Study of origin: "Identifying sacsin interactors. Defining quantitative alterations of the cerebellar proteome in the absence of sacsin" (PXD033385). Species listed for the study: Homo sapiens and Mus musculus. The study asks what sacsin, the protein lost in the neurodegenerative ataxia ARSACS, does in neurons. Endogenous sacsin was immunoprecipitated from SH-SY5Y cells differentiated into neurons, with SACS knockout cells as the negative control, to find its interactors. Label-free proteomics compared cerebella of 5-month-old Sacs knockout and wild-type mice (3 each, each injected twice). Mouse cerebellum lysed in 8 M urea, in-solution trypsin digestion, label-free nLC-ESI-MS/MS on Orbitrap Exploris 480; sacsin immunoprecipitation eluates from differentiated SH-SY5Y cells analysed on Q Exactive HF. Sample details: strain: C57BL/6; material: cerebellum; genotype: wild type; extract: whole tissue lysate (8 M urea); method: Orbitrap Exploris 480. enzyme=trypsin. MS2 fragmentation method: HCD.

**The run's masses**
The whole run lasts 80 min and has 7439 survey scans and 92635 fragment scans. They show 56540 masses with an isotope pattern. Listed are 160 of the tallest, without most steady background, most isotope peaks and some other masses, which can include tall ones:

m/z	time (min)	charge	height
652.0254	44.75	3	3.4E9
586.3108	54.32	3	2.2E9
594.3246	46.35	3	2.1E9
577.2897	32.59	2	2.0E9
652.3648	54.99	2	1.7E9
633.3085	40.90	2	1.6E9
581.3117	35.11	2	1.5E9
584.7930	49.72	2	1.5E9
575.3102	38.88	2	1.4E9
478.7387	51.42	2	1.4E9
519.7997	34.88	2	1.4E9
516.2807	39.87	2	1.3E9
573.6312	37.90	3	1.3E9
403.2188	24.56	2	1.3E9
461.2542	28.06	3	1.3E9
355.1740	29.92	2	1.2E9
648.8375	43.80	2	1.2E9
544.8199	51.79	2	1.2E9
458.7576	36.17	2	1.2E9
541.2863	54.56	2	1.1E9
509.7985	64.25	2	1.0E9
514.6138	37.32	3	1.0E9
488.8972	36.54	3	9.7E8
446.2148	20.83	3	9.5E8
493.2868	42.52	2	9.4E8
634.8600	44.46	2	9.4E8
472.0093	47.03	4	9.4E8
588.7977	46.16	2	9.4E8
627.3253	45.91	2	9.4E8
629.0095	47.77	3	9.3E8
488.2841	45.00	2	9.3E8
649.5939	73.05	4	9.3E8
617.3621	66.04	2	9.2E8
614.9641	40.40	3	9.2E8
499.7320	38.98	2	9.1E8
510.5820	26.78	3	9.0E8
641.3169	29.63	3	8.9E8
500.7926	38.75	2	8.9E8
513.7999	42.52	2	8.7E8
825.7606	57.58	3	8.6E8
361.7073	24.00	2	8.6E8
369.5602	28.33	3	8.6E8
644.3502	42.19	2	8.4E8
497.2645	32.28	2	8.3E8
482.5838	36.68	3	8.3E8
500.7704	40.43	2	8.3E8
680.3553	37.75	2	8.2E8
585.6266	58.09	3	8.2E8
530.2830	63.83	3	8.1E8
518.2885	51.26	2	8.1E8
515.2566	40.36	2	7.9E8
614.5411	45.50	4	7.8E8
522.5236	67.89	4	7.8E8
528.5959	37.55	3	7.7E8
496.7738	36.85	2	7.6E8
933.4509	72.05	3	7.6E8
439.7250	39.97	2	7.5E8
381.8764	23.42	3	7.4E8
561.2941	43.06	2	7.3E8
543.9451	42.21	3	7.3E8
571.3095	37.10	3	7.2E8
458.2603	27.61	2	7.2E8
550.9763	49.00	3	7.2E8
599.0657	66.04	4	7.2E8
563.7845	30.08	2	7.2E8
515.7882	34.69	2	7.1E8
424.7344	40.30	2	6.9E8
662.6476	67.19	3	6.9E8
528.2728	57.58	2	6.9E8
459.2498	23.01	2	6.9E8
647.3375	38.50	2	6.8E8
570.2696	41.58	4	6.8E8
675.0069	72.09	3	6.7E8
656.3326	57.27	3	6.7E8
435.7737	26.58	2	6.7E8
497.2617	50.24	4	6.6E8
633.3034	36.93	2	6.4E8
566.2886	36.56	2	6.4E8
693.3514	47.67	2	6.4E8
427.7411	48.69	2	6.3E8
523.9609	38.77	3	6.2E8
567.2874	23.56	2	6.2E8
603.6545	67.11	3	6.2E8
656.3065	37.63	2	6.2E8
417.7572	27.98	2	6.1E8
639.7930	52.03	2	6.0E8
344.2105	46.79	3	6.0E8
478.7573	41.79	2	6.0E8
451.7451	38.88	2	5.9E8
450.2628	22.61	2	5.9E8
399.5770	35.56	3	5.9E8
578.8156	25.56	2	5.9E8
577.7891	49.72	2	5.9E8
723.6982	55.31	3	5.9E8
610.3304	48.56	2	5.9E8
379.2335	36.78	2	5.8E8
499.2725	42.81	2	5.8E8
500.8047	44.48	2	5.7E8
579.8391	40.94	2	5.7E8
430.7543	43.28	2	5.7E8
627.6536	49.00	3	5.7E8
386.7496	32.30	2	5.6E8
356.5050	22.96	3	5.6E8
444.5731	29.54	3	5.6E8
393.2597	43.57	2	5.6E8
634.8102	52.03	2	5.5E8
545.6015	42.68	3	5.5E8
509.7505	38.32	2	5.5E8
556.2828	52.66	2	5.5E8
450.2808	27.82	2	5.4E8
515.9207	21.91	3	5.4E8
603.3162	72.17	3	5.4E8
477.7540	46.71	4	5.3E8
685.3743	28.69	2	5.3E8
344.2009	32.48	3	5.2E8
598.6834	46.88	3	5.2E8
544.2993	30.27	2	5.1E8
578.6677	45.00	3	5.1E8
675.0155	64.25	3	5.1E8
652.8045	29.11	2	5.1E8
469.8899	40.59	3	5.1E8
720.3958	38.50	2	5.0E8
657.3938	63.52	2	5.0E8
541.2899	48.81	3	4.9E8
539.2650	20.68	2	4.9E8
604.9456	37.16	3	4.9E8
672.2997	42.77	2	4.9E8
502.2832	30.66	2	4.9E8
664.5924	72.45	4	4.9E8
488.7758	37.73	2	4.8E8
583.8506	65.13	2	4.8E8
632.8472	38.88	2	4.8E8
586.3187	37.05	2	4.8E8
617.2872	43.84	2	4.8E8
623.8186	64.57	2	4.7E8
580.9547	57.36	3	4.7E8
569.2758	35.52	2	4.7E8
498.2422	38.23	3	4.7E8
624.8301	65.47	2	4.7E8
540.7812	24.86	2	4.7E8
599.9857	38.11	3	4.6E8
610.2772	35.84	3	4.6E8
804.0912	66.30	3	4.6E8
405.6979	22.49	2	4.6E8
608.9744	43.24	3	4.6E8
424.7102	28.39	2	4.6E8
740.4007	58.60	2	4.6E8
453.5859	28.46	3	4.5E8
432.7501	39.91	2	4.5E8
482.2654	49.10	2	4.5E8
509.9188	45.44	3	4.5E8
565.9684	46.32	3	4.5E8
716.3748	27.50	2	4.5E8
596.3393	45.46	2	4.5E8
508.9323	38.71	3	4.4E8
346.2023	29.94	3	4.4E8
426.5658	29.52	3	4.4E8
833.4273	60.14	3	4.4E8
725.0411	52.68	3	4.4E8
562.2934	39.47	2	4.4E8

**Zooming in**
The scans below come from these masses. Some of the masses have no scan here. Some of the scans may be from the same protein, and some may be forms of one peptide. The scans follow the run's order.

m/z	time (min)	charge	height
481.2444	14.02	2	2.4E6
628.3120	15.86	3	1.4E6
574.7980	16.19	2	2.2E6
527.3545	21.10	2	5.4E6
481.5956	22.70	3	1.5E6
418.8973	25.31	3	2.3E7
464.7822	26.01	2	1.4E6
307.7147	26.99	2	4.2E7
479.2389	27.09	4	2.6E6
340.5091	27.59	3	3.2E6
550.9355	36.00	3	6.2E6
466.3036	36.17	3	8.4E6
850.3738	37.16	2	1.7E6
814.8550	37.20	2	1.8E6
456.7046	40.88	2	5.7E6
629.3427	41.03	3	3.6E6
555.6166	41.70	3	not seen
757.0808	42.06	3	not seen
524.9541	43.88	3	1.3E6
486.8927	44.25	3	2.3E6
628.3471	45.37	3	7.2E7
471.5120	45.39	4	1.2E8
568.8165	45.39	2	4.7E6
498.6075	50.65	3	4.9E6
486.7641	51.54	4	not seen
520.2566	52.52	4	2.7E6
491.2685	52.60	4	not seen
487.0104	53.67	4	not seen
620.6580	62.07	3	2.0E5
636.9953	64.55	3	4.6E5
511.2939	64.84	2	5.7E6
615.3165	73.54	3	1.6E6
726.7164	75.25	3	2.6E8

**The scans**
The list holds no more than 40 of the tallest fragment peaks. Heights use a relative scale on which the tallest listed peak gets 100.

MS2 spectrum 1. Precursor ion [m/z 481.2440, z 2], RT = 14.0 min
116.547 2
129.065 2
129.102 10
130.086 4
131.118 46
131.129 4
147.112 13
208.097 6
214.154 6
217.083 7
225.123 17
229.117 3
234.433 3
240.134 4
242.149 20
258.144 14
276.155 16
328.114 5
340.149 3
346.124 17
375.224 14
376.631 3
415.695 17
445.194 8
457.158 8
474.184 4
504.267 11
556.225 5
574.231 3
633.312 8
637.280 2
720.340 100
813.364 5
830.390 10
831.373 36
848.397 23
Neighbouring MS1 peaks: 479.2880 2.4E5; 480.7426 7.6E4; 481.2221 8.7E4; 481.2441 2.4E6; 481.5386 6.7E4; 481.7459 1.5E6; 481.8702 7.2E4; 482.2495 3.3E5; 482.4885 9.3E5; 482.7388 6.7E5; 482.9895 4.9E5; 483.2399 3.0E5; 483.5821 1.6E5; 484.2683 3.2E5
Interpreted peaks: 147.112 [y1]; 276.155 [y2]; 375.224 [y3]; 504.267 [y4]; 633.312 [y5]; 720.340 [y6]; 848.397 [y7]; 242.149 [b2]; 129.102 [y1-H2O]; 130.086 [y1-NH3]; 258.144 [y2-H2O]; 830.390 [y7-H2O]; 831.373 [y7-NH3]; 415.695 [y7-H2O^2+]; 225.123 [b2-NH3]; 214.154 [a2]; 217.083 [int SE]; 229.117 [int EV]; 328.114 [int SEE-H2O]; 346.124 [int SEE]; 445.194 [int SEEV]; 474.184 [int QSEE]
What it could be:
- LQSEEVEK (prob. 0.99)
Protein: Calcium/calmodulin-dependent protein kinase type IV (Camk4, P08414)

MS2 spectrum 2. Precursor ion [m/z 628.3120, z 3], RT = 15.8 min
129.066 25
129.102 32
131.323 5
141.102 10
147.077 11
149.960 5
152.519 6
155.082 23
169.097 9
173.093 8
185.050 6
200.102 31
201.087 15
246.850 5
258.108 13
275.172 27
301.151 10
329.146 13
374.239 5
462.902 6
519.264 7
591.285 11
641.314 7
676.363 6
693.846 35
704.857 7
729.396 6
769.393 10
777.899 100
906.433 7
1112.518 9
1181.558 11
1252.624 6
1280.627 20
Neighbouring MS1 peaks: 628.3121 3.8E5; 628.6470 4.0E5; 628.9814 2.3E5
Interpreted peaks: 147.077 [y1]; 275.172 [y2]; 374.239 [y3]; 676.363 [y6]; 693.846 [y12^2+]; 777.899 [y14^2+]; 129.066 [b2]; 200.102 [b3]; 329.146 [b4]; 769.393 [y14-NH3^2+]; 301.151 [a4]; 141.102 [int PA-CO]; 169.097 [int PA]; 173.093 [int AE-CO]; 201.087 [int AE]; 258.108 [int GAE]
What it could be:
- AGAEPAPERQAESSQVKQ (prob. 0.99)
Protein: Kininogen 2 (Kng2, A0A338P699)

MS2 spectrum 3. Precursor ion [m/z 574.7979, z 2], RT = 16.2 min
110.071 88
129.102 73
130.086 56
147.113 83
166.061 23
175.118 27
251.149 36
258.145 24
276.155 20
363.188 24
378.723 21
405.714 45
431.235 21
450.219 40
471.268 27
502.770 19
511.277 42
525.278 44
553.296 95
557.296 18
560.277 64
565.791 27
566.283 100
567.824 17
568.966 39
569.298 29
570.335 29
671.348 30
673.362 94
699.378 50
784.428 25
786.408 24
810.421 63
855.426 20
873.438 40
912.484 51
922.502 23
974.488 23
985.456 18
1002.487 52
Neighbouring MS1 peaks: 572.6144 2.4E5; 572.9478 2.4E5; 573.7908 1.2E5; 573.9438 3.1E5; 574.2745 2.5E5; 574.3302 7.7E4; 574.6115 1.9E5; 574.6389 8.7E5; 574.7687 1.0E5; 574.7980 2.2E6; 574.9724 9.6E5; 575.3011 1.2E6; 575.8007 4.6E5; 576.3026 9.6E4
Interpreted peaks: 147.113 [y1]; 276.155 [y2]; 363.188 [y3]; 450.219 [y4]; 471.268 [b4]; 570.335 [b5]; 699.378 [b6]; 786.408 [b7]; 873.438 [b8]; 1002.487 [b9]; 129.102 [y1-H2O]; 130.086 [y1-NH3]; 258.145 [y2-H2O]; 855.426 [b8-H2O]; 985.456 [b9-NH3]; 974.488 [a9]; 565.791 [precursor-H2O^2+]; 566.283 [precursor-NH3^2+]
What it could be:
- (+43.01)-RATVVESSEK (prob. 0.50)
Protein: 14-3-3 protein gamma (Ywhag, P61982), if the peptide is right

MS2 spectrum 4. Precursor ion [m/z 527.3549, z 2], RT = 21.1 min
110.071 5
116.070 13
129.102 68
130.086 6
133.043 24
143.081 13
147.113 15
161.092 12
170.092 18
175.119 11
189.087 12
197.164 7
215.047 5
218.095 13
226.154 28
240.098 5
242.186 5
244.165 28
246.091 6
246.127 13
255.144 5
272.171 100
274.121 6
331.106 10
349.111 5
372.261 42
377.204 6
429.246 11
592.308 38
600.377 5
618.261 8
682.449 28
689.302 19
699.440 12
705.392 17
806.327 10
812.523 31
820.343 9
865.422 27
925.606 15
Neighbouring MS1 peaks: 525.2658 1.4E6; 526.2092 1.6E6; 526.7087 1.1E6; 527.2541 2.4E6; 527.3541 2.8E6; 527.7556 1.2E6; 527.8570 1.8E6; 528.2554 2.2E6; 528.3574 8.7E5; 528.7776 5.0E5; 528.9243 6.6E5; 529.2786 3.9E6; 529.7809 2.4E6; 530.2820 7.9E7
Interpreted peaks: 147.113 [y1]; 372.261 [y3]; 600.377 [y5]; 699.440 [y6]; 812.523 [y7]; 925.606 [y8]; 242.186 [b2]; 682.449 [b6]; 129.102 [y1-H2O]; 130.086 [y1-NH3]
What it could be:
- KLIVLDPKK (prob. 0.98)
Protein: Calcium/calmodulin-dependent protein kinase type IV (Camk4, P08414)
Likely co-fragmented peptide: STC(+57.02)IYGGAPK [z=2] - 189.087 [b2]; 244.165 [y2]; 429.246 [y5]; 592.308 [y6]; 705.392 [y7]; 865.422 [y8]

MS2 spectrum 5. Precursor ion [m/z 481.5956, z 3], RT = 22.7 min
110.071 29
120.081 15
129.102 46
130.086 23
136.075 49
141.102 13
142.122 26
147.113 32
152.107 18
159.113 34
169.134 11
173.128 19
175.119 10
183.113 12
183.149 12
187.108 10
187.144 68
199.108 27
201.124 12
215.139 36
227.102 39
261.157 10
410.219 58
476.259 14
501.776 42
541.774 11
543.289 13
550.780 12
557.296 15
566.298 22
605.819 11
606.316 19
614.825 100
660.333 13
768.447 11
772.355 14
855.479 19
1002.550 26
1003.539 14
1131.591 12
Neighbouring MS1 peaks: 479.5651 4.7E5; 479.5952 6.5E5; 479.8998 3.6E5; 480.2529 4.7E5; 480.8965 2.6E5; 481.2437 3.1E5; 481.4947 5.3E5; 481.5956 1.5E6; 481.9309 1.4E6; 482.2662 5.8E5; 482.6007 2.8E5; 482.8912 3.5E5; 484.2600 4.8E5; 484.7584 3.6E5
Interpreted peaks: 147.113 [y1]; 261.157 [y2]; 768.447 [y6]; 855.479 [y7]; 1002.550 [y8]; 501.776 [y8^2+]; 1131.591 [y9]; 566.298 [y9^2+]; 614.825 [y10^2+]; 410.219 [y10^3+]; 215.139 [b2]; 129.102 [y1-H2O]; 130.086 [y1-NH3]; 557.296 [y9-H2O^2+]; 605.819 [y10-H2O^2+]; 606.316 [y10-NH3^2+]; 187.144 [a2]; 199.108 [int TP]; 227.102 [int PE]; 110.071 [H immonium]; 120.081 [F immonium]
What it could be:
- LTPEFSHRLTNK (prob. 0.99)
Protein: Glutathione S-transferase LANCL1 (Lancl1, O89112)

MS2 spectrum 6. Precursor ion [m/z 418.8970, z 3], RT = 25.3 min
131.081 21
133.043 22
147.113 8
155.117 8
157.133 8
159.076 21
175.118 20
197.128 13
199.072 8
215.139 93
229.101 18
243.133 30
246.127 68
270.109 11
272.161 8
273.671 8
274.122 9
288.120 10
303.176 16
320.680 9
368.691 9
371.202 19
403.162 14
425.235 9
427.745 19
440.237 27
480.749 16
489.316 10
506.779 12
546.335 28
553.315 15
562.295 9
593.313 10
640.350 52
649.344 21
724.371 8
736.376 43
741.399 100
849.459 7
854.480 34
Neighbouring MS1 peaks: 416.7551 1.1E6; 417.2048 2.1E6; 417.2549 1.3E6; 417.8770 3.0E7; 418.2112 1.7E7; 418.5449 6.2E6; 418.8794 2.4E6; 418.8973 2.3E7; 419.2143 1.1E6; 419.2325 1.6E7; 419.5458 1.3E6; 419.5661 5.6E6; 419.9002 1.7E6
Interpreted peaks: 175.118 [y1]; 303.176 [y2]; 440.237 [y3]; 553.315 [y4]; 640.350 [y5]; 320.680 [y5^2+]; 741.399 [y6]; 371.202 [y6^2+]; 854.480 [y7]; 427.745 [y7^2+]; 506.779 [y9^2+]; 243.133 [b2]; 724.371 [y6-NH3]; 562.295 [y10-H2O^2+]; 215.139 [a2]; 131.081 [int SA-CO]; 159.076 [int SA]; 270.109 [int ESA-H2O]; 272.161 [int SAL]; 288.120 [int ESA]
What it could be:
- IESALTSLHQR (prob. 0.99)
Protein: Neuronal pentraxin-1 (Nptx1, Q62443)

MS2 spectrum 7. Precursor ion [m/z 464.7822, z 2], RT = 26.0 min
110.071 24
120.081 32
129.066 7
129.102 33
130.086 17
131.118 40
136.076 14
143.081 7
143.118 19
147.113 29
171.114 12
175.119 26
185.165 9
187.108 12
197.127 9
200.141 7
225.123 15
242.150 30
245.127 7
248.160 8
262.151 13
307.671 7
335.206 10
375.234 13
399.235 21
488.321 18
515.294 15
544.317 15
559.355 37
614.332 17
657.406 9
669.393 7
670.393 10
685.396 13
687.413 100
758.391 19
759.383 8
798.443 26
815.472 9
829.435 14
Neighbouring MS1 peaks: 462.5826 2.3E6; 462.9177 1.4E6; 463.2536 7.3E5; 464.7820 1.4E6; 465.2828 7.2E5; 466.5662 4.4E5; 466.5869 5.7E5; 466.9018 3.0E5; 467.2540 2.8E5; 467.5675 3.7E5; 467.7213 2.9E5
Interpreted peaks: 175.119 [y1]; 262.151 [y2]; 375.234 [y3]; 488.321 [y4]; 559.355 [y5]; 687.413 [y6]; 815.472 [y7]; 242.150 [b2]; 245.127 [y2-NH3]; 670.393 [y6-NH3]; 335.206 [y6-H2O^2+]; 798.443 [y7-NH3]; 399.235 [y7-H2O^2+]; 225.123 [b2-NH3]
What it could be:
- LQQALLSR (prob. 0.99)
Protein: BRISC complex subunit Abraxas 2 (Abraxas2, Q3TCJ1)

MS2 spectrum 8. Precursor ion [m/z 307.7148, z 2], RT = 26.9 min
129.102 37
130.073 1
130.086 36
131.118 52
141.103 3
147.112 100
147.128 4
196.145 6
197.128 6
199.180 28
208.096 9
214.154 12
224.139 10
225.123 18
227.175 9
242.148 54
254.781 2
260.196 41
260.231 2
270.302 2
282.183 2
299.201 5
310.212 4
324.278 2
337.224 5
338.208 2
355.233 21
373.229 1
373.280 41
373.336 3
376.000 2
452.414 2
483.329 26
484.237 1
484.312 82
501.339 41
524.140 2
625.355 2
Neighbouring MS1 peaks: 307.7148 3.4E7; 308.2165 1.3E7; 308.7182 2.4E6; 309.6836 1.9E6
Interpreted peaks: nothing assigned
What it could be: no confident match

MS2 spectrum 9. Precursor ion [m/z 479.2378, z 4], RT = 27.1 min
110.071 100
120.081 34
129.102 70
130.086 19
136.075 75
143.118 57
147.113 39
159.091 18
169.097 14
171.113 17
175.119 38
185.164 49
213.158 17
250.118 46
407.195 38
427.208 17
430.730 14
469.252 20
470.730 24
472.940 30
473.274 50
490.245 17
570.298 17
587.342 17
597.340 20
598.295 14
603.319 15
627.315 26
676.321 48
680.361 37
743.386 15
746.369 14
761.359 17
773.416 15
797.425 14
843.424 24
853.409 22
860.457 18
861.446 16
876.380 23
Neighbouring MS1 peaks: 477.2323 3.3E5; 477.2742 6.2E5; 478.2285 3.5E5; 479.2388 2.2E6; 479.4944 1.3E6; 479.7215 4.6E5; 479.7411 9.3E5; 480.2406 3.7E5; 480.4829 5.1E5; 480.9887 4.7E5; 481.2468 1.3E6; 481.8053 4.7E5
Interpreted peaks: 147.113 [y1]; 469.252 [y4]; 598.295 [y5]; 761.359 [y6]; 876.380 [y7]; 171.113 [b2]; 570.298 [b5]; 797.425 [b7]; 129.102 [y1-H2O]; 130.086 [y1-NH3]; 143.118 [a2]; 110.071 [H immonium]; 136.075 [Y immonium]
What it could be:
- AVNREINLQDYEGHQK (prob. 0.90)
Protein: Fibrinogen alpha chain (Fga, E9PV24)

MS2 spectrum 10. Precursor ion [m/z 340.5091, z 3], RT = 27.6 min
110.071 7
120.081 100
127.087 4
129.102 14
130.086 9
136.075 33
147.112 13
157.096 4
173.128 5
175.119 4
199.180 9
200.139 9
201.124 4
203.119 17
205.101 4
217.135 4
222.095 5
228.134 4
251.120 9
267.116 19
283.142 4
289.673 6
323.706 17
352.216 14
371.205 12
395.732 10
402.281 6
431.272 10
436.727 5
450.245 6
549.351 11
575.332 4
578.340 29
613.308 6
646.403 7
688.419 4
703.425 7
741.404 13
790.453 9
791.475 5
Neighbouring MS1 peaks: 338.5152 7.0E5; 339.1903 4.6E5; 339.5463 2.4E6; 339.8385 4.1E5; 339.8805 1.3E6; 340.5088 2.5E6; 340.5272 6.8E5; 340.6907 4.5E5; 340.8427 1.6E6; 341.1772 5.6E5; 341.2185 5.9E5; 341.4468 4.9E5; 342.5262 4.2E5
Interpreted peaks: 147.112 [y1]; 431.272 [y3]; 578.340 [y4]; 289.673 [y4^2+]; 741.404 [y5]; 371.205 [y5^2+]; 436.727 [y6^2+]; 129.102 [y1-H2O]; 130.086 [y1-NH3]; 251.120 [a2]; 120.081 [F immonium]; 136.075 [Y immonium]
What it could be:
- FMYFQRK (prob. 0.99)
Protein: Cytoplasmic FMR1-interacting protein 2 (Cyfip2, Q5SQX6)

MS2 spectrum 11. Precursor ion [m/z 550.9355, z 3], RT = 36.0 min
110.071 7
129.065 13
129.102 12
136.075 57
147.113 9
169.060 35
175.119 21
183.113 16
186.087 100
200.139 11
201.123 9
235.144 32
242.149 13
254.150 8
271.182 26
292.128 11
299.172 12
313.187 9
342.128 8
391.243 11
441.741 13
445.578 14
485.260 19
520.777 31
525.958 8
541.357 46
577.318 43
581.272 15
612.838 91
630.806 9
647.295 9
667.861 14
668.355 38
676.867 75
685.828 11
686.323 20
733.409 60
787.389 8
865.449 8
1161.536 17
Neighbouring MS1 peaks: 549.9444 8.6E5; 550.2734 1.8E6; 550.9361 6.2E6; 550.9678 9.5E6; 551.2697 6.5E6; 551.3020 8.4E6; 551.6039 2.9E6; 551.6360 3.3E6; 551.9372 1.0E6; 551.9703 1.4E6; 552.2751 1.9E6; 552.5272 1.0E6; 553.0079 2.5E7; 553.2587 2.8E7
Interpreted peaks: 147.113 [y1]; 787.389 [y6]; 1161.536 [y10]; 581.272 [y10^2+]; 630.806 [y11^2+]; 129.102 [y1-H2O]; 685.828 [y12-H2O^2+]; 686.323 [y12-NH3^2+]; 235.144 [a2]; 110.071 [H immonium]; 136.075 [Y immonium]
What it could be:
- VYQVSSAEHMQPFK (prob. 0.90)
Protein: Formin-2 (Fmn2, Q9JL04)

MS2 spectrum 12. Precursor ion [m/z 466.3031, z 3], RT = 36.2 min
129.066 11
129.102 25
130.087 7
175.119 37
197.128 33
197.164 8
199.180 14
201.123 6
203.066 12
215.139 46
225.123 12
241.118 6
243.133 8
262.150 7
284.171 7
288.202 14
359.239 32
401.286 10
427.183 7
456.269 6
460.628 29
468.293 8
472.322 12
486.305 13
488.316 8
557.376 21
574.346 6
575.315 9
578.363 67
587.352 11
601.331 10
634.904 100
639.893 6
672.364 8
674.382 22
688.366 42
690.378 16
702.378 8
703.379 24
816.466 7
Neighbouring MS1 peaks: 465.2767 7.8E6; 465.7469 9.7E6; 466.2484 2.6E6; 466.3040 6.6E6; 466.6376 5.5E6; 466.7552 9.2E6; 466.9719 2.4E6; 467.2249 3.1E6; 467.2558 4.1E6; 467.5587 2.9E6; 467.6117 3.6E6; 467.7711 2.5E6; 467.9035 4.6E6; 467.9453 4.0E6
Interpreted peaks: 175.119 [y1]; 288.202 [y2]; 401.286 [y3]; 557.376 [y5]; 578.363 [y10^2+]; 634.904 [y11^2+]; 460.628 [precursor-NH3^3+]
What it could be:
- KIVRTEIGVLLR (prob. 0.99)
Protein: Calcium/calmodulin-dependent protein kinase type IV (Camk4, P08414)

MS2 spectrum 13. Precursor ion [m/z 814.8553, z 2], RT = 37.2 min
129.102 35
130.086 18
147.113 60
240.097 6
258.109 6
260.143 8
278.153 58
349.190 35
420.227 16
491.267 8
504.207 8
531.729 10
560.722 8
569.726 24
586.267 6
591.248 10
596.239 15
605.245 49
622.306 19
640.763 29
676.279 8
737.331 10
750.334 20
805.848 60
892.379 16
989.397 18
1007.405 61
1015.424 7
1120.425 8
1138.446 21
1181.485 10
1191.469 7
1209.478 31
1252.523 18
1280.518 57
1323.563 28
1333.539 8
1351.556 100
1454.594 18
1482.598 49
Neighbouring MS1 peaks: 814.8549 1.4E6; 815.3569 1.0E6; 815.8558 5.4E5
Interpreted peaks: 147.113 [y1]; 278.153 [y2]; 349.190 [y3]; 420.227 [y4]; 491.267 [y5]; 622.306 [y6]; 737.331 [y7]; 1015.424 [y9]; 586.267 [y10^2+]; 750.334 [y13^2+]; 258.109 [b2]; 892.379 [b7]; 1007.405 [b8]; 504.207 [b8^2+]; 1138.446 [b9]; 569.726 [b9^2+]; 1209.478 [b10]; 605.245 [b10^2+]; 1280.518 [b11]; 640.763 [b11^2+]; 1351.556 [b12]; 676.279 [b12^2+]; 1482.598 [b13]; 129.102 [y1-H2O]; 130.086 [y1-NH3]; 260.143 [y2-H2O]; 240.097 [b2-H2O]; 989.397 [b8-H2O]; 1120.425 [b9-H2O]; 560.722 [b9-H2O^2+]; 1191.469 [b10-H2O]; 596.239 [b10-H2O^2+]; 1333.539 [b12-H2O]; 1181.485 [a10]; 1252.523 [a11]; 1323.563 [a12]; 1454.594 [a13]; 805.848 [precursor-H2O^2+]
What it could be:
- EQAERYDDMAAAMK (prob. 0.99)
Protein: 14-3-3 protein gamma (Ywhag, P61982) (or a close relative)

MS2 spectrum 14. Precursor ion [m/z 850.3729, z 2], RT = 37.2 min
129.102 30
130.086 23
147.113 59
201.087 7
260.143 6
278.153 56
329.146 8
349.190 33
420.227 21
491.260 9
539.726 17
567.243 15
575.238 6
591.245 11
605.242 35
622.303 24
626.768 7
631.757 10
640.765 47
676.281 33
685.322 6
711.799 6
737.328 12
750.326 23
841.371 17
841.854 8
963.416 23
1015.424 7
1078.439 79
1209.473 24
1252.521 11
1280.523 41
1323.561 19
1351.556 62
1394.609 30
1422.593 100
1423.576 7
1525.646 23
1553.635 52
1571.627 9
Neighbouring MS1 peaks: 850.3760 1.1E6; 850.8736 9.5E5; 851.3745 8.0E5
Against scan 13, the neutral mass is about 71.04 Da heavier. The peaks in common include scan 13's y2, y3, y4, y5, y6, y7, y9 and y13^2+. Moved by the same mass, divided by the ion's charge: scan 13's b2 to 329.146 (b3 here), b7 to 963.416 (b8 here), b8 to 1078.439 (b9 here), b8^2+ to 539.726 (b9^2+ here), b9 to 1209.473 (b10 here).
Interpreted peaks: 147.113 [y1]; 278.153 [y2]; 349.190 [y3]; 420.227 [y4]; 491.260 [y5]; 622.303 [y6]; 737.328 [y7]; 1015.424 [y9]; 750.326 [y13^2+]; 201.087 [b2]; 329.146 [b3]; 685.322 [b6]; 963.416 [b8]; 1078.439 [b9]; 539.726 [b9^2+]; 1209.473 [b10]; 605.242 [b10^2+]; 1280.523 [b11]; 640.765 [b11^2+]; 1351.556 [b12]; 676.281 [b12^2+]; 1422.593 [b13]; 711.799 [b13^2+]; 1553.635 [b14]; 129.102 [y1-H2O]; 130.086 [y1-NH3]; 260.143 [y2-H2O]; 631.757 [b11-H2O^2+]; 1252.521 [a11]; 1323.561 [a12]; 1525.646 [a14]; 841.371 [precursor-H2O^2+]; 841.854 [precursor-NH3^2+]
What it could be:
- AEQAERYDDMAAAMK (prob. 0.99)
Protein: 14-3-3 protein gamma (Ywhag, P61982) (or a close relative)

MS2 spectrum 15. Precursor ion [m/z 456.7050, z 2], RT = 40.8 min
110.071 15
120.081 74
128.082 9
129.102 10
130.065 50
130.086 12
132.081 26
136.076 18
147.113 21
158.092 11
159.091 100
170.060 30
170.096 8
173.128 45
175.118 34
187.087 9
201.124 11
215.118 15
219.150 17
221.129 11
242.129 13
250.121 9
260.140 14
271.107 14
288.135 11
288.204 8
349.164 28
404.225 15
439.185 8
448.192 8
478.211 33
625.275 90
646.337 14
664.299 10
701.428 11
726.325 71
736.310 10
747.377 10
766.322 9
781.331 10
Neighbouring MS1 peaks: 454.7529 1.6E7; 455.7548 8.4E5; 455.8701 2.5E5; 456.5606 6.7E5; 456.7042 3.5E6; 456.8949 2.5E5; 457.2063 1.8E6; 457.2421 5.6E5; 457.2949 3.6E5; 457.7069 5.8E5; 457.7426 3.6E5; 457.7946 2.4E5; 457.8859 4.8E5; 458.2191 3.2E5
Interpreted peaks: 175.118 [y1]; 349.164 [y3]; 478.211 [y4]; 625.275 [y5]; 726.325 [y6]; 288.135 [b2]; 158.092 [y1-NH3]; 260.140 [a2]; 448.192 [precursor-NH3^2+]; 120.081 [F immonium]; 159.091 [W immonium]
What it could be:
- WTFEACR (prob. 0.99)
Protein: Neuronal pentraxin-1 (Nptx1, Q62443)

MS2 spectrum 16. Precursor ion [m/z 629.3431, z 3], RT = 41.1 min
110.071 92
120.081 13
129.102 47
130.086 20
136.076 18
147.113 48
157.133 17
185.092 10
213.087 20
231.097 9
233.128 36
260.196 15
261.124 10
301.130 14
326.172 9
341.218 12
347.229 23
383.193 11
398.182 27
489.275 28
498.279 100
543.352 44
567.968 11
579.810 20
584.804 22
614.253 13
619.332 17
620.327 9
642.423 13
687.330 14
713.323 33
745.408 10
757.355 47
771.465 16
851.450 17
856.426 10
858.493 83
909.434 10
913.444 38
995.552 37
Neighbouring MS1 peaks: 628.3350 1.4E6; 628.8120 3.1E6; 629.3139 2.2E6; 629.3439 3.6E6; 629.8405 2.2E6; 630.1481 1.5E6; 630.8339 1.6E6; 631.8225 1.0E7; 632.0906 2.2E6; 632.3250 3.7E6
Interpreted peaks: 147.113 [y1]; 745.408 [y13^2+]; 851.450 [y15^2+]; 567.968 [y15^3+]; 129.102 [y1-H2O]; 130.086 [y1-NH3]; 157.133 [a2]; 326.172 [int LPD]; 110.071 [H immonium]; 136.076 [Y immonium]
What it could be:
- ALPDTQITSYAATLHRK (prob. 0.60)
Protein: Hyccin 2 (Hycc2, Q8C729), if the peptide is right

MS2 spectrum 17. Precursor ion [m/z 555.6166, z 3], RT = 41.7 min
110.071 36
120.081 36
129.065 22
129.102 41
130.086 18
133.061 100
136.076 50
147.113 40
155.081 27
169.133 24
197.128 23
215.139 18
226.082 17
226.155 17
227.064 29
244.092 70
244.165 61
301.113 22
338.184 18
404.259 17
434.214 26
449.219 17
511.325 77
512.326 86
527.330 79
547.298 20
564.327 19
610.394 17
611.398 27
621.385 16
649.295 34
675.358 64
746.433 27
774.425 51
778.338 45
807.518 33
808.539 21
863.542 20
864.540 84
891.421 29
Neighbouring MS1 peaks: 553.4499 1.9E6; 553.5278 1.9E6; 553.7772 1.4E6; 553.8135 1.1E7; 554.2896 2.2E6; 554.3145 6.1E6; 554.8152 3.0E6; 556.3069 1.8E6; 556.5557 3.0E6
Interpreted peaks: 147.113 [y1]; 449.219 [y4]; 649.295 [y6]; 778.338 [y7]; 891.421 [y8]; 434.214 [b3]; 547.298 [b4]; 675.358 [b5]; 338.184 [b5^2+]; 774.425 [b6]; 129.102 [y1-H2O]; 130.086 [y1-NH3]; 746.433 [a6]; 301.113 [int EGN]; 136.076 [Y immonium]
What it could be:
- RYNLQVLEAEGNMK (prob. 0.99)
Protein: FAD synthase (Flad1, Q8R123)

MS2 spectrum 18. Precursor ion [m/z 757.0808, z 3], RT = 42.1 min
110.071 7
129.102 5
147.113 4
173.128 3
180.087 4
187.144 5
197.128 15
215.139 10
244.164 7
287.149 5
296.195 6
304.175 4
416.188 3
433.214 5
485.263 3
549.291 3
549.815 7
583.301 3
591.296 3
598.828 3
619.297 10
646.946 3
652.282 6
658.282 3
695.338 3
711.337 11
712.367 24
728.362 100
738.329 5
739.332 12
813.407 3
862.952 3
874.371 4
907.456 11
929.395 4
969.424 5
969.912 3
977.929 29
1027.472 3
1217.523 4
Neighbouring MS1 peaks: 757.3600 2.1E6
Interpreted peaks: 147.113 [y1]; 244.164 [y2]; 485.263 [b8^2+]; 549.291 [b9^2+]; 598.828 [b10^2+]; 907.456 [b17^2+]; 129.102 [y1-H2O]; 813.407 [b15-H2O^2+]; 110.071 [H immonium]
What it could be:
- RLNTLAHYQVTDGSSVALVPK (prob. 0.90)
Protein: Plexin-A1 (Plxna1, P70206)

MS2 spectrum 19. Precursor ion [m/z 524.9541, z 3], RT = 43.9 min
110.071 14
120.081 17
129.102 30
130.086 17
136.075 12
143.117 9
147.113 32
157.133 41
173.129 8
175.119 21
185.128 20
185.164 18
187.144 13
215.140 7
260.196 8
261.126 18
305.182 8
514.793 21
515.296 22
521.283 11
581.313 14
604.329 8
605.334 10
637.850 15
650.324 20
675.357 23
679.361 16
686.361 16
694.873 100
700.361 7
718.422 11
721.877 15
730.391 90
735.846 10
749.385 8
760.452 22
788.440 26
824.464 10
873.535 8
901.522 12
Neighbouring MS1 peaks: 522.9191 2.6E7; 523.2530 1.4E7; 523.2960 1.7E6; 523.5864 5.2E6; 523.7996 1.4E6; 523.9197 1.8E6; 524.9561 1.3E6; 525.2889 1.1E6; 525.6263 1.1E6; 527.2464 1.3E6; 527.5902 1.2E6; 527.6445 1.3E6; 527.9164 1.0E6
Interpreted peaks: 175.119 [y1]; 521.283 [y4]; 650.324 [y5]; 581.313 [y9^2+]; 637.850 [y10^2+]; 694.873 [y11^2+]; 730.391 [y12^2+]; 185.128 [b2]; 686.361 [y11-NH3^2+]; 721.877 [y12-NH3^2+]; 157.133 [a2]; 120.081 [F immonium]
What it could be:
- LANLRQQVEQFAR (prob. 0.90)
Protein: Serine hydroxymethyltransferase, mitochondrial (Shmt2, Q9CZN7)

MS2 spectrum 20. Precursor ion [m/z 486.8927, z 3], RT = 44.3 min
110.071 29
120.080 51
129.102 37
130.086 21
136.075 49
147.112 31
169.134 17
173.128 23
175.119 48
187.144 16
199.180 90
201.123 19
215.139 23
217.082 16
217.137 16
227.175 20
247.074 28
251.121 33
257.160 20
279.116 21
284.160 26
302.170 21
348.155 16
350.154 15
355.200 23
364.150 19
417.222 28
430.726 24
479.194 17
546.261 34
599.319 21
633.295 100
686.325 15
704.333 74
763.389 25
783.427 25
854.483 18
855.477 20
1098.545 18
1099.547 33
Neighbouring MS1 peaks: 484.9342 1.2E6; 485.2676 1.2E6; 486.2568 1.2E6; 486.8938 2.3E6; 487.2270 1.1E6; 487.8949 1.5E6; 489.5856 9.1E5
Interpreted peaks: 175.119 [y1]; 417.222 [y3]; 546.261 [y4]; 633.295 [y5]; 704.333 [y6]; 279.116 [b2]; 350.154 [b3]; 479.194 [b4]; 686.325 [y6-H2O]; 251.121 [a2]; 217.082 [int SE]; 348.155 [int FAE]; 364.150 [int AEY]; 120.080 [F immonium]; 136.075 [Y immonium]
What it could be:
- MFAEYLASENQR (prob. 0.99)
Protein: Coatomer subunit epsilon (Cope, O89079)

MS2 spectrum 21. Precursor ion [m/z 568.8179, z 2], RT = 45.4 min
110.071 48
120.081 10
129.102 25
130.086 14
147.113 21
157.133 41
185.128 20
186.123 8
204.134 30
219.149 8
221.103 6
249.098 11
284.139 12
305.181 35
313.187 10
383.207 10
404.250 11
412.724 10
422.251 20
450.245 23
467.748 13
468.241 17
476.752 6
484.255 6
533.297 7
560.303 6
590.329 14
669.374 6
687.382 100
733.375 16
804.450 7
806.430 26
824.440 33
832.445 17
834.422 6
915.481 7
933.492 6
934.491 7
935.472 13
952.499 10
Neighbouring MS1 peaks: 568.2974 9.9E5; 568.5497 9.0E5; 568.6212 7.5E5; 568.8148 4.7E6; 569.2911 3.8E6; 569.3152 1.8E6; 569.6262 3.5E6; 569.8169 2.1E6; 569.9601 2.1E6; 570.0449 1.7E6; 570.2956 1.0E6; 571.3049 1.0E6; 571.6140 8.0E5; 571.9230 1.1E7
Interpreted peaks: 147.113 [y1]; 204.134 [y2]; 305.181 [y3]; 404.250 [y4]; 590.329 [y5]; 687.382 [y6]; 824.440 [y7]; 412.724 [y7^2+]; 952.499 [y8]; 476.752 [y8^2+]; 533.297 [y9^2+]; 185.128 [b2]; 313.187 [b3]; 450.245 [b4]; 733.375 [b6]; 832.445 [b7]; 933.492 [b8]; 129.102 [y1-H2O]; 130.086 [y1-NH3]; 186.123 [y2-H2O]; 669.374 [y6-H2O]; 806.430 [y7-H2O]; 934.491 [y8-H2O]; 935.472 [y8-NH3]; 467.748 [y8-H2O^2+]; 468.241 [y8-NH3^2+]; 915.481 [b8-H2O]; 157.133 [a2]; 422.251 [a4]; 804.450 [a7]; 560.303 [precursor-NH3^2+]; 284.139 [int PW]; 383.207 [int PWV]; 484.255 [int PWVT]; 110.071 [H immonium]
What it could be:
- ALQHPWVTGK (prob. 0.90)
Protein: Calcium/calmodulin-dependent protein kinase type IV (Camk4, P08414)

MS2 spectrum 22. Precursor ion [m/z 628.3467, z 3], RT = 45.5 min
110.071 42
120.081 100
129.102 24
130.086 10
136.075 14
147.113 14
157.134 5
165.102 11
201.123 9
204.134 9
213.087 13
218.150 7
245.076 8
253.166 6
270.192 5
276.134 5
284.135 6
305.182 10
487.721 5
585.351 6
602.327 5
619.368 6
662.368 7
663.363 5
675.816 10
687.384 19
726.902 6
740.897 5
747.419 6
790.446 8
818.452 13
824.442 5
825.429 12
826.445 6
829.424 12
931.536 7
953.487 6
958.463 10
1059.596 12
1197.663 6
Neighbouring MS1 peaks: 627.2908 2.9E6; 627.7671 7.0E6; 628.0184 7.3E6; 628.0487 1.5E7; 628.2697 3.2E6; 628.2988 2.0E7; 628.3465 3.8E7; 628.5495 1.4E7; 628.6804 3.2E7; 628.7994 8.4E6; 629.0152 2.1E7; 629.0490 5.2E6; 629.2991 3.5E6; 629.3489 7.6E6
Against scan 21, this peptide measures about 746.40 Da heavier. The two peak together, so the shorter may have broken off the longer in the ion source. The peaks in common include scan 21's y1, y2, y3, y6 and y7. Moved by the same mass: scan 21's b2 to 931.536 (b8 here), b3 to 1059.596 (b9 here).
Interpreted peaks: 147.113 [y1]; 204.134 [y2]; 305.182 [y3]; 687.384 [y6]; 824.442 [y7]; 270.192 [b2]; 747.419 [b6]; 818.452 [b7]; 931.536 [b8]; 1059.596 [b9]; 129.102 [y1-H2O]; 130.086 [y1-NH3]; 253.166 [b2-NH3]; 602.327 [b5-NH3]; 201.123 [int VT]; 276.134 [int FQ]; 110.071 [H immonium]; 120.081 [F immonium]
What it could be:
- RLTTFQALQHPWVTGK (prob. 0.99)
Protein: Calcium/calmodulin-dependent protein kinase type IV (Camk4, P08414)

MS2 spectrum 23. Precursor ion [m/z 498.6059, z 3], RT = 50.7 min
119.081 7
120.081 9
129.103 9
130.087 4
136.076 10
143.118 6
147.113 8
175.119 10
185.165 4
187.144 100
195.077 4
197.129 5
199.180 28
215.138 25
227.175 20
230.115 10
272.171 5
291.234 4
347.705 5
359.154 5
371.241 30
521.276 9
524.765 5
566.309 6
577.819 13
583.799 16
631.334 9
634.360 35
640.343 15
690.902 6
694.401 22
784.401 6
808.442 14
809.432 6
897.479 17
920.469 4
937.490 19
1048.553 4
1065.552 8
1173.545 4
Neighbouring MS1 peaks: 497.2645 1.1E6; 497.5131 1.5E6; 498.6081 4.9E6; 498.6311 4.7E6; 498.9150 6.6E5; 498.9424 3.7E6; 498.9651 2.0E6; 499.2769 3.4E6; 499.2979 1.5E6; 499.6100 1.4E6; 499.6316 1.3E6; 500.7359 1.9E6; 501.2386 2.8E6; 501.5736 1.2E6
Interpreted peaks: 147.113 [y1]; 694.401 [y5]; 347.705 [y5^2+]; 808.442 [y6]; 937.490 [y7]; 1065.552 [y8]; 583.799 [y9^2+]; 640.343 [y10^2+]; 215.138 [b2]; 897.479 [b8]; 129.103 [y1-H2O]; 130.087 [y1-NH3]; 920.469 [y7-NH3]; 524.765 [y8-NH3^2+]; 631.334 [y10-H2O^2+]; 197.129 [b2-H2O]; 187.144 [a2]; 199.180 [int LL-CO]; 227.175 [int LL]; 230.115 [int TQ]; 359.154 [int TQE]; 120.081 [F immonium]
What it could be:
- TLLTQENPFFRK (prob. 0.99)
Protein: RNA cytosine C(5)-methyltransferase NSUN2 (Nsun2, Q1HFZ0)

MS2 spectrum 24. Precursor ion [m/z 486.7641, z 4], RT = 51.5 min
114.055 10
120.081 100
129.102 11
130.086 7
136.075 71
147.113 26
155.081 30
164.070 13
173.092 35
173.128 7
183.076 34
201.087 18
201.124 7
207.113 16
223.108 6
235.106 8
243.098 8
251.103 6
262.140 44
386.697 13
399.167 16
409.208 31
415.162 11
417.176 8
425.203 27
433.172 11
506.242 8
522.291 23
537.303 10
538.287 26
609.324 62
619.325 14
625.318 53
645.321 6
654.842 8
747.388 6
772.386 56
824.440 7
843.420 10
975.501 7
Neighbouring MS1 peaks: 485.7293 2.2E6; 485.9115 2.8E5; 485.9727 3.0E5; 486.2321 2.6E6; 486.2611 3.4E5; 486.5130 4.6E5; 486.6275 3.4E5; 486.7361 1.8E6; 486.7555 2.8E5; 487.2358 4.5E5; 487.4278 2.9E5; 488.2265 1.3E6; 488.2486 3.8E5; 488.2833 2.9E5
Interpreted peaks: nothing assigned
What it could be: not identified

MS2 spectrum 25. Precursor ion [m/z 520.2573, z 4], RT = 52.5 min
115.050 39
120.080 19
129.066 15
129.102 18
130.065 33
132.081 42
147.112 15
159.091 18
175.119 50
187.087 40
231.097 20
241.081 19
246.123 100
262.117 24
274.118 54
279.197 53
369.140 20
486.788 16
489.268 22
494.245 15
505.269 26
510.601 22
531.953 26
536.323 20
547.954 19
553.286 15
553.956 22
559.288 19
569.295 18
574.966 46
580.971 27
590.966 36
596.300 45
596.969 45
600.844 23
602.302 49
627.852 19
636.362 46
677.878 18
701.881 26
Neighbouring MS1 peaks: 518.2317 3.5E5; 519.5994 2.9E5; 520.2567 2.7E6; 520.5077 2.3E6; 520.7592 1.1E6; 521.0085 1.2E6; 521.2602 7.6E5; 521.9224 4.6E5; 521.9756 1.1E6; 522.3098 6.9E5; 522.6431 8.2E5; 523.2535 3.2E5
Interpreted peaks: 175.119 [y1]; 279.197 [y4^2+]; 486.788 [y8^2+]; 536.323 [y9^2+]; 600.844 [y10^2+]; 636.362 [y11^2+]; 559.288 [y14^3+]; 602.302 [y15^3+]; 274.118 [b2]; 627.852 [y11-NH3^2+]; 246.123 [a2]; 159.091 [W immonium]
What it could be:
- SWEEQM(+15.99)AEVGRSDLIRR (prob. 0.99)
Protein: Transcription factor A, mitochondrial (Tfam, P40630)

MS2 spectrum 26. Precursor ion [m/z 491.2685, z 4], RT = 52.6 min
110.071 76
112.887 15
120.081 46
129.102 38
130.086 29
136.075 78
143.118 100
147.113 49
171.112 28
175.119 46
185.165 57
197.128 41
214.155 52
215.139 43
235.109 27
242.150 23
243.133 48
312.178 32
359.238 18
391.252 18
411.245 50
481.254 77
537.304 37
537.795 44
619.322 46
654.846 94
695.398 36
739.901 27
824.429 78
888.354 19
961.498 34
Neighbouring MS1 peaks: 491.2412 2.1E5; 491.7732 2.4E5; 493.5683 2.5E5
Interpreted peaks: 175.119 [y1]; 312.178 [y2]; 411.245 [y3]; 695.398 [y6]; 824.429 [y7]; 961.498 [y8]; 481.254 [y8^2+]; 537.795 [y9^2+]; 619.322 [y10^2+]; 654.846 [y11^2+]; 739.901 [y13^2+]; 242.150 [b2]; 537.304 [b5-H2O]; 214.155 [a2]; 143.118 [int AV-CO]; 171.112 [int AV]; 215.139 [int LE-CO]; 235.109 [int AY]; 243.133 [int LE]; 110.071 [H immonium]; 136.075 [Y immonium]
What it could be:
- QILEAVAYLHENGIVHR (prob. 0.99)
Protein: Calcium/calmodulin-dependent protein kinase type IV (Camk4, P08414)

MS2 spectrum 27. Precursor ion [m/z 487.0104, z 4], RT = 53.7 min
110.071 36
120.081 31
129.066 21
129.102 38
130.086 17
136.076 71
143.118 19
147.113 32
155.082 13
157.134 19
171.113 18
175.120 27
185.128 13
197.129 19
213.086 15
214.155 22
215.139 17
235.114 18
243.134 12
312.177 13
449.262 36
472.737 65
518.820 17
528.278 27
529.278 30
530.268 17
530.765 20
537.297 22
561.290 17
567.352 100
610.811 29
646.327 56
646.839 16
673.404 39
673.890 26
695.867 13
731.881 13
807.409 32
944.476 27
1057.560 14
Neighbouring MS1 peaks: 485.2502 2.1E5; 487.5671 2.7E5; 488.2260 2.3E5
Compared with scan 26, the neutral mass is about 17.03 Da lighter. The peaks in common include scan 26's y1 and y2. Moved by the same mass, divided by the ion's charge: scan 26's y7 to 807.409, y8 to 944.476, y8^2+ to 472.737, y9^2+ to 529.278, y10^2+ to 610.811.
Interpreted peaks: 175.120 [y1]; 312.177 [y2]; 807.409 [y7]; 944.476 [y8]; 472.737 [y8^2+]; 1057.560 [y9]; 529.278 [y9^2+]; 610.811 [y10^2+]; 646.327 [y11^2+]; 695.867 [y12^2+]; 537.297 [b5-H2O]; 214.155 [a2]; 143.118 [int AV-CO]; 171.113 [int AV]; 215.139 [int LE-CO]; 243.134 [int LE]; 110.071 [H immonium]; 136.076 [Y immonium]
What it could be:
- QILEAVAYLHEN(-17.03)GIVHR (prob. 0.70)
Protein: Calcium/calmodulin-dependent protein kinase type IV (Camk4, P08414), if the peptide is right

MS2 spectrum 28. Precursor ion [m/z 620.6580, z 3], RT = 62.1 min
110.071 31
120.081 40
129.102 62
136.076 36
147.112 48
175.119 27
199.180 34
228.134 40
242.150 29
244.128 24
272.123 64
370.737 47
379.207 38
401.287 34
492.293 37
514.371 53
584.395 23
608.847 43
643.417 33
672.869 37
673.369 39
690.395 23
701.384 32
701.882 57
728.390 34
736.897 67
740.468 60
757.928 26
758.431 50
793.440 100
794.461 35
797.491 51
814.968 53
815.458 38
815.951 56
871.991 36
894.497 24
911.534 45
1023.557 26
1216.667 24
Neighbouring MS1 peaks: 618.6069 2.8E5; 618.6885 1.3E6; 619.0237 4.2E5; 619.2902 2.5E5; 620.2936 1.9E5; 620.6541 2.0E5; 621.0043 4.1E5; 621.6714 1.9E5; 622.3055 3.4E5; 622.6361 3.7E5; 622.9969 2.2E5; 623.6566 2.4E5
Interpreted peaks: 175.119 [y1]; 401.287 [y3]; 514.371 [y4]; 643.417 [y5]; 740.468 [y6]; 370.737 [y6^2+]; 797.491 [y7]; 911.534 [y8]; 673.369 [b6]; 894.497 [y8-NH3]; 1023.557 [y9-NH3]; 110.071 [H immonium]
What it could be:
- (-17.03)-QLHIPTM(+15.99)ENGPELILR (prob. 0.99)
Protein: Branched-chain-amino-acid aminotransferase, mitochondrial (Bcat2, O35855)

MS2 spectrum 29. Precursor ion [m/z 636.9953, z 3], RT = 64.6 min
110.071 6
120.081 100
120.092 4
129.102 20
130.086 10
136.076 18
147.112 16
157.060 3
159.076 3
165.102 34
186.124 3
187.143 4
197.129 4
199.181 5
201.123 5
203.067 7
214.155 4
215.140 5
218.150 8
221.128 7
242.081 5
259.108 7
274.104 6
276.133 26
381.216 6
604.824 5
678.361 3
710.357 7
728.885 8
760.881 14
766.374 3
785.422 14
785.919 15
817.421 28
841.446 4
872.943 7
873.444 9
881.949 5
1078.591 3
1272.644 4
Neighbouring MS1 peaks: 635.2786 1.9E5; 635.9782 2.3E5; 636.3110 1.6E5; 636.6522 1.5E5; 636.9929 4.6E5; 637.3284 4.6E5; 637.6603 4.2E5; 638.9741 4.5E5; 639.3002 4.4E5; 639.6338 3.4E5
Interpreted peaks: 147.112 [y1]; 218.150 [y2]; 381.216 [y3]; 1272.644 [y10]; 710.357 [y11^2+]; 760.881 [y12^2+]; 817.421 [y13^2+]; 276.133 [b2]; 881.949 [b14^2+]; 129.102 [y1-H2O]; 130.086 [y1-NH3]; 201.123 [y2-NH3]; 678.361 [y11-CH4SO^2+]; 728.885 [y12-CH4SO^2+]; 785.422 [y13-CH4SO^2+]; 259.108 [b2-NH3]; 872.943 [b14-H2O^2+]; 187.143 [int LT-CO]; 197.129 [int LT-H2O]; 215.140 [int LT]; 120.081 [F immonium]; 136.076 [Y immonium]; 785.919 [y13-CH4SO^2+ isotope]; 873.444 [b14-H2O^2+ isotope]
What it could be:
- FQLTFPLRTNYM(+15.99)YAK (prob. 0.99)
Protein: Neuronal pentraxin-1 (Nptx1, Q62443)

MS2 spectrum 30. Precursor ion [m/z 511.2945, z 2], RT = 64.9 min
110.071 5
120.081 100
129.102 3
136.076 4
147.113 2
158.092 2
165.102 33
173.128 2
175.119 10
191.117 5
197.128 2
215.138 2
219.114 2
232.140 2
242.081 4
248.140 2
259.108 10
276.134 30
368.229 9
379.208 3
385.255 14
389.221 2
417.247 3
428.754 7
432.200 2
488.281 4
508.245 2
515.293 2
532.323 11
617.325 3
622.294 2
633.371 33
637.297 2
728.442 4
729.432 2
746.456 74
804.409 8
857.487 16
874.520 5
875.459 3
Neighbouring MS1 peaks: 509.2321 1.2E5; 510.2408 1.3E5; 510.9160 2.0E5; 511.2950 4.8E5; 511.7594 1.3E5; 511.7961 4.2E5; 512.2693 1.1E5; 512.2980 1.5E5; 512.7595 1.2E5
Interpreted peaks: 175.119 [y1]; 385.255 [y3]; 532.323 [y4]; 633.371 [y5]; 746.456 [y6]; 874.520 [y7]; 276.134 [b2]; 389.221 [b3]; 158.092 [y1-NH3]; 368.229 [y3-NH3]; 515.293 [y4-NH3]; 728.442 [y6-H2O]; 729.432 [y6-NH3]; 857.487 [y7-NH3]; 428.754 [y7-H2O^2+]; 259.108 [b2-NH3]; 248.140 [a2]; 197.128 [int LT-H2O]; 215.138 [int LT]; 120.081 [F immonium]
What it could be:
- FQLTFPLR (prob. 0.99)
Protein: Neuronal pentraxin-1 (Nptx1, Q62443)

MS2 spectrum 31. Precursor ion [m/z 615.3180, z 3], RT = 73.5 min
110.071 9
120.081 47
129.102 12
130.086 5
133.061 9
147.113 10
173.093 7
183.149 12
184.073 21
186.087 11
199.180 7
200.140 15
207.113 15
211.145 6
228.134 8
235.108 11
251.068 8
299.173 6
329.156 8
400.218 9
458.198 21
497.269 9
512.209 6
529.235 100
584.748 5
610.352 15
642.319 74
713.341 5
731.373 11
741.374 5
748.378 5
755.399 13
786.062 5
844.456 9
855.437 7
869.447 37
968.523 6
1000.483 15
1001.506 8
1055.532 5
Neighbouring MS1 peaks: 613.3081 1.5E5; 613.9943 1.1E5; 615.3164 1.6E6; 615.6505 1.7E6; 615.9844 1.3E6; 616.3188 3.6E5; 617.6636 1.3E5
Interpreted peaks: 329.156 [y3]; 458.198 [y4]; 529.235 [y5]; 642.319 [y6]; 755.399 [y7]; 869.447 [y8]; 1000.483 [y9]; 235.108 [b2]; 731.373 [b7]; 844.456 [b8]; 512.209 [y5-NH3]; 748.378 [y14-NH3^2+]; 207.113 [a2]; 173.093 [int TA]; 183.149 [int PL-CO]; 186.087 [int AN]; 200.140 [int NL-CO]; 211.145 [int PL]; 228.134 [int NL]; 299.173 [int ANL]; 400.218 [int LTAN]; 497.269 [int PLTAN]; 610.352 [int PLTANL]; 120.081 [F immonium]
What it could be:
- FSPLTANLMNLLAEN(-17.03)GR (prob. 0.70)
Protein: ATP synthase peripheral stalk subunit OSCP, mitochondrial (Atp5po, Q9DB20), if the peptide is right

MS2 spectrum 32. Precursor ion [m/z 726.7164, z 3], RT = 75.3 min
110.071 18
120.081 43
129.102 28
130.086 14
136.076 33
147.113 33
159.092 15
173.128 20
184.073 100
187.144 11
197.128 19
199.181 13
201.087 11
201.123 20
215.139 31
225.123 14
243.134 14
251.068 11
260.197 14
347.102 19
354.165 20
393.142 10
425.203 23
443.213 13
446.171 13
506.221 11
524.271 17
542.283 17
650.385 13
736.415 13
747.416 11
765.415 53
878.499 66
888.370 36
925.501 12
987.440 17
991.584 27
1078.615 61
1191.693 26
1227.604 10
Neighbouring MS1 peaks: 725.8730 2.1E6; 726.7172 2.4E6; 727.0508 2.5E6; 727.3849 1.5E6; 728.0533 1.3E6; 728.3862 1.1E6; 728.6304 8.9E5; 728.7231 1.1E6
Interpreted peaks: 147.113 [y1]; 260.197 [y2]; 187.144 [y3^2+]; 650.385 [y5]; 765.415 [y6]; 878.499 [y7]; 991.584 [y8]; 1078.615 [y9]; 1191.693 [y10]; 243.134 [b2]; 443.213 [b4]; 542.283 [b5]; 888.370 [b8]; 987.440 [b9]; 129.102 [y1-H2O]; 130.086 [y1-NH3]; 225.123 [b2-H2O]; 354.165 [b3-H2O]; 425.203 [b4-H2O]; 524.271 [b5-H2O]; 215.139 [a2]; 173.128 [int LS-CO]; 201.087 [int EA]; 201.123 [int LS]; 347.102 [int CQD]; 393.142 [int DNY]; 446.171 [int VCQD]; 506.221 [int LDNY]; 136.076 [Y immonium]
What it could be:
- ELEAVCQDVLSLLDNYLIK (prob. 0.99)
Protein: 14-3-3 protein gamma (Ywhag, P61982)

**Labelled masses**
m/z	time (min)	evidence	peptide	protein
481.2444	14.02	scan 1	LQSEEVEK	Camk4
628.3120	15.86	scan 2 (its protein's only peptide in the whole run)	AGAEPAPERQAESSQVKQ	Kng2 (rests on one peptide)
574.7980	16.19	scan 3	(+43.01)-RATVVESSEK (only a guess)	Ywhag, if the peptide is right
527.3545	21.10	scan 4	KLIVLDPKK	Camk4
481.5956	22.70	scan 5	LTPEFSHRLTNK	Lancl1
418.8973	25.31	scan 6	IESALTSLHQR	Nptx1
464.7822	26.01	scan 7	LQQALLSR	Abraxas2
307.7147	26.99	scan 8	unlabelled	-
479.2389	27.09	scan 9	AVNREINLQDYEGHQK	Fga
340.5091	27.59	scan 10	FMYFQRK	Cyfip2
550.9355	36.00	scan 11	VYQVSSAEHMQPFK	Fmn2
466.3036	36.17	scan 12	KIVRTEIGVLLR	Camk4
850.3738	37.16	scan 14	AEQAERYDDMAAAMK	Ywhag (or a close relative)
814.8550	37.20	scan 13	EQAERYDDMAAAMK	Ywhag (or a close relative)
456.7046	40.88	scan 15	WTFEACR	Nptx1
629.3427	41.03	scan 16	ALPDTQITSYAATLHRK (uncertain)	Hycc2, if the peptide is right
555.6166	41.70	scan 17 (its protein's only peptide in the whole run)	RYNLQVLEAEGNMK	Flad1 (rests on one peptide)
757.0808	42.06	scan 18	RLNTLAHYQVTDGSSVALVPK	Plxna1
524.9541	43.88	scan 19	LANLRQQVEQFAR	Shmt2
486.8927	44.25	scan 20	MFAEYLASENQR	Cope
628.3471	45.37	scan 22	RLTTFQALQHPWVTGK	Camk4
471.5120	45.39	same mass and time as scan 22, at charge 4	RLTTFQALQHPWVTGK	Camk4
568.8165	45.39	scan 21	ALQHPWVTGK	Camk4
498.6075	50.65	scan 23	TLLTQENPFFRK	Nsun2
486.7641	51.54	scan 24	unlabelled	-
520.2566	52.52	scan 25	SWEEQM(+15.99)AEVGRSDLIRR	Tfam
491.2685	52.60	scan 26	QILEAVAYLHENGIVHR	Camk4
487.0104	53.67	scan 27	QILEAVAYLHEN(-17.03)GIVHR (uncertain)	Camk4, if the peptide is right
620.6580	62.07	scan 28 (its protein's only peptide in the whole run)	(-17.03)-QLHIPTM(+15.99)ENGPELILR	Bcat2 (rests on one peptide)
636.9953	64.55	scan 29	FQLTFPLRTNYM(+15.99)YAK	Nptx1
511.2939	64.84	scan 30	FQLTFPLR	Nptx1
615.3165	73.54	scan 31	FSPLTANLMNLLAEN(-17.03)GR (uncertain)	Atp5po, if the peptide is right
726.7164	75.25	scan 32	ELEAVCQDVLSLLDNYLIK	Ywhag

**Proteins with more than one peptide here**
- Scans 1, 4, 12, 21, 22 and 26: 6 peptides of Calcium/calmodulin-dependent protein kinase type IV (Camk4, P08414). These scans cover residues 80-91, 143-159, 275-299 and 394-401 of its 469 residues. Scan 27 may belong here too.
- Scans 6, 15, 29 and 30: 4 peptides of Neuronal pentraxin-1 (Nptx1, Q62443). These scans cover residues 201-211, 228-242 and 423-429 of its 432 residues.
- Scans 13, 14 and 32: 3 peptides of 14-3-3 protein gamma (Ywhag, P61982). These scans cover residues 14-28 and 92-110 of its 247 residues. 2 of the peptides could also come from a close relative. Scan 3 may belong here too.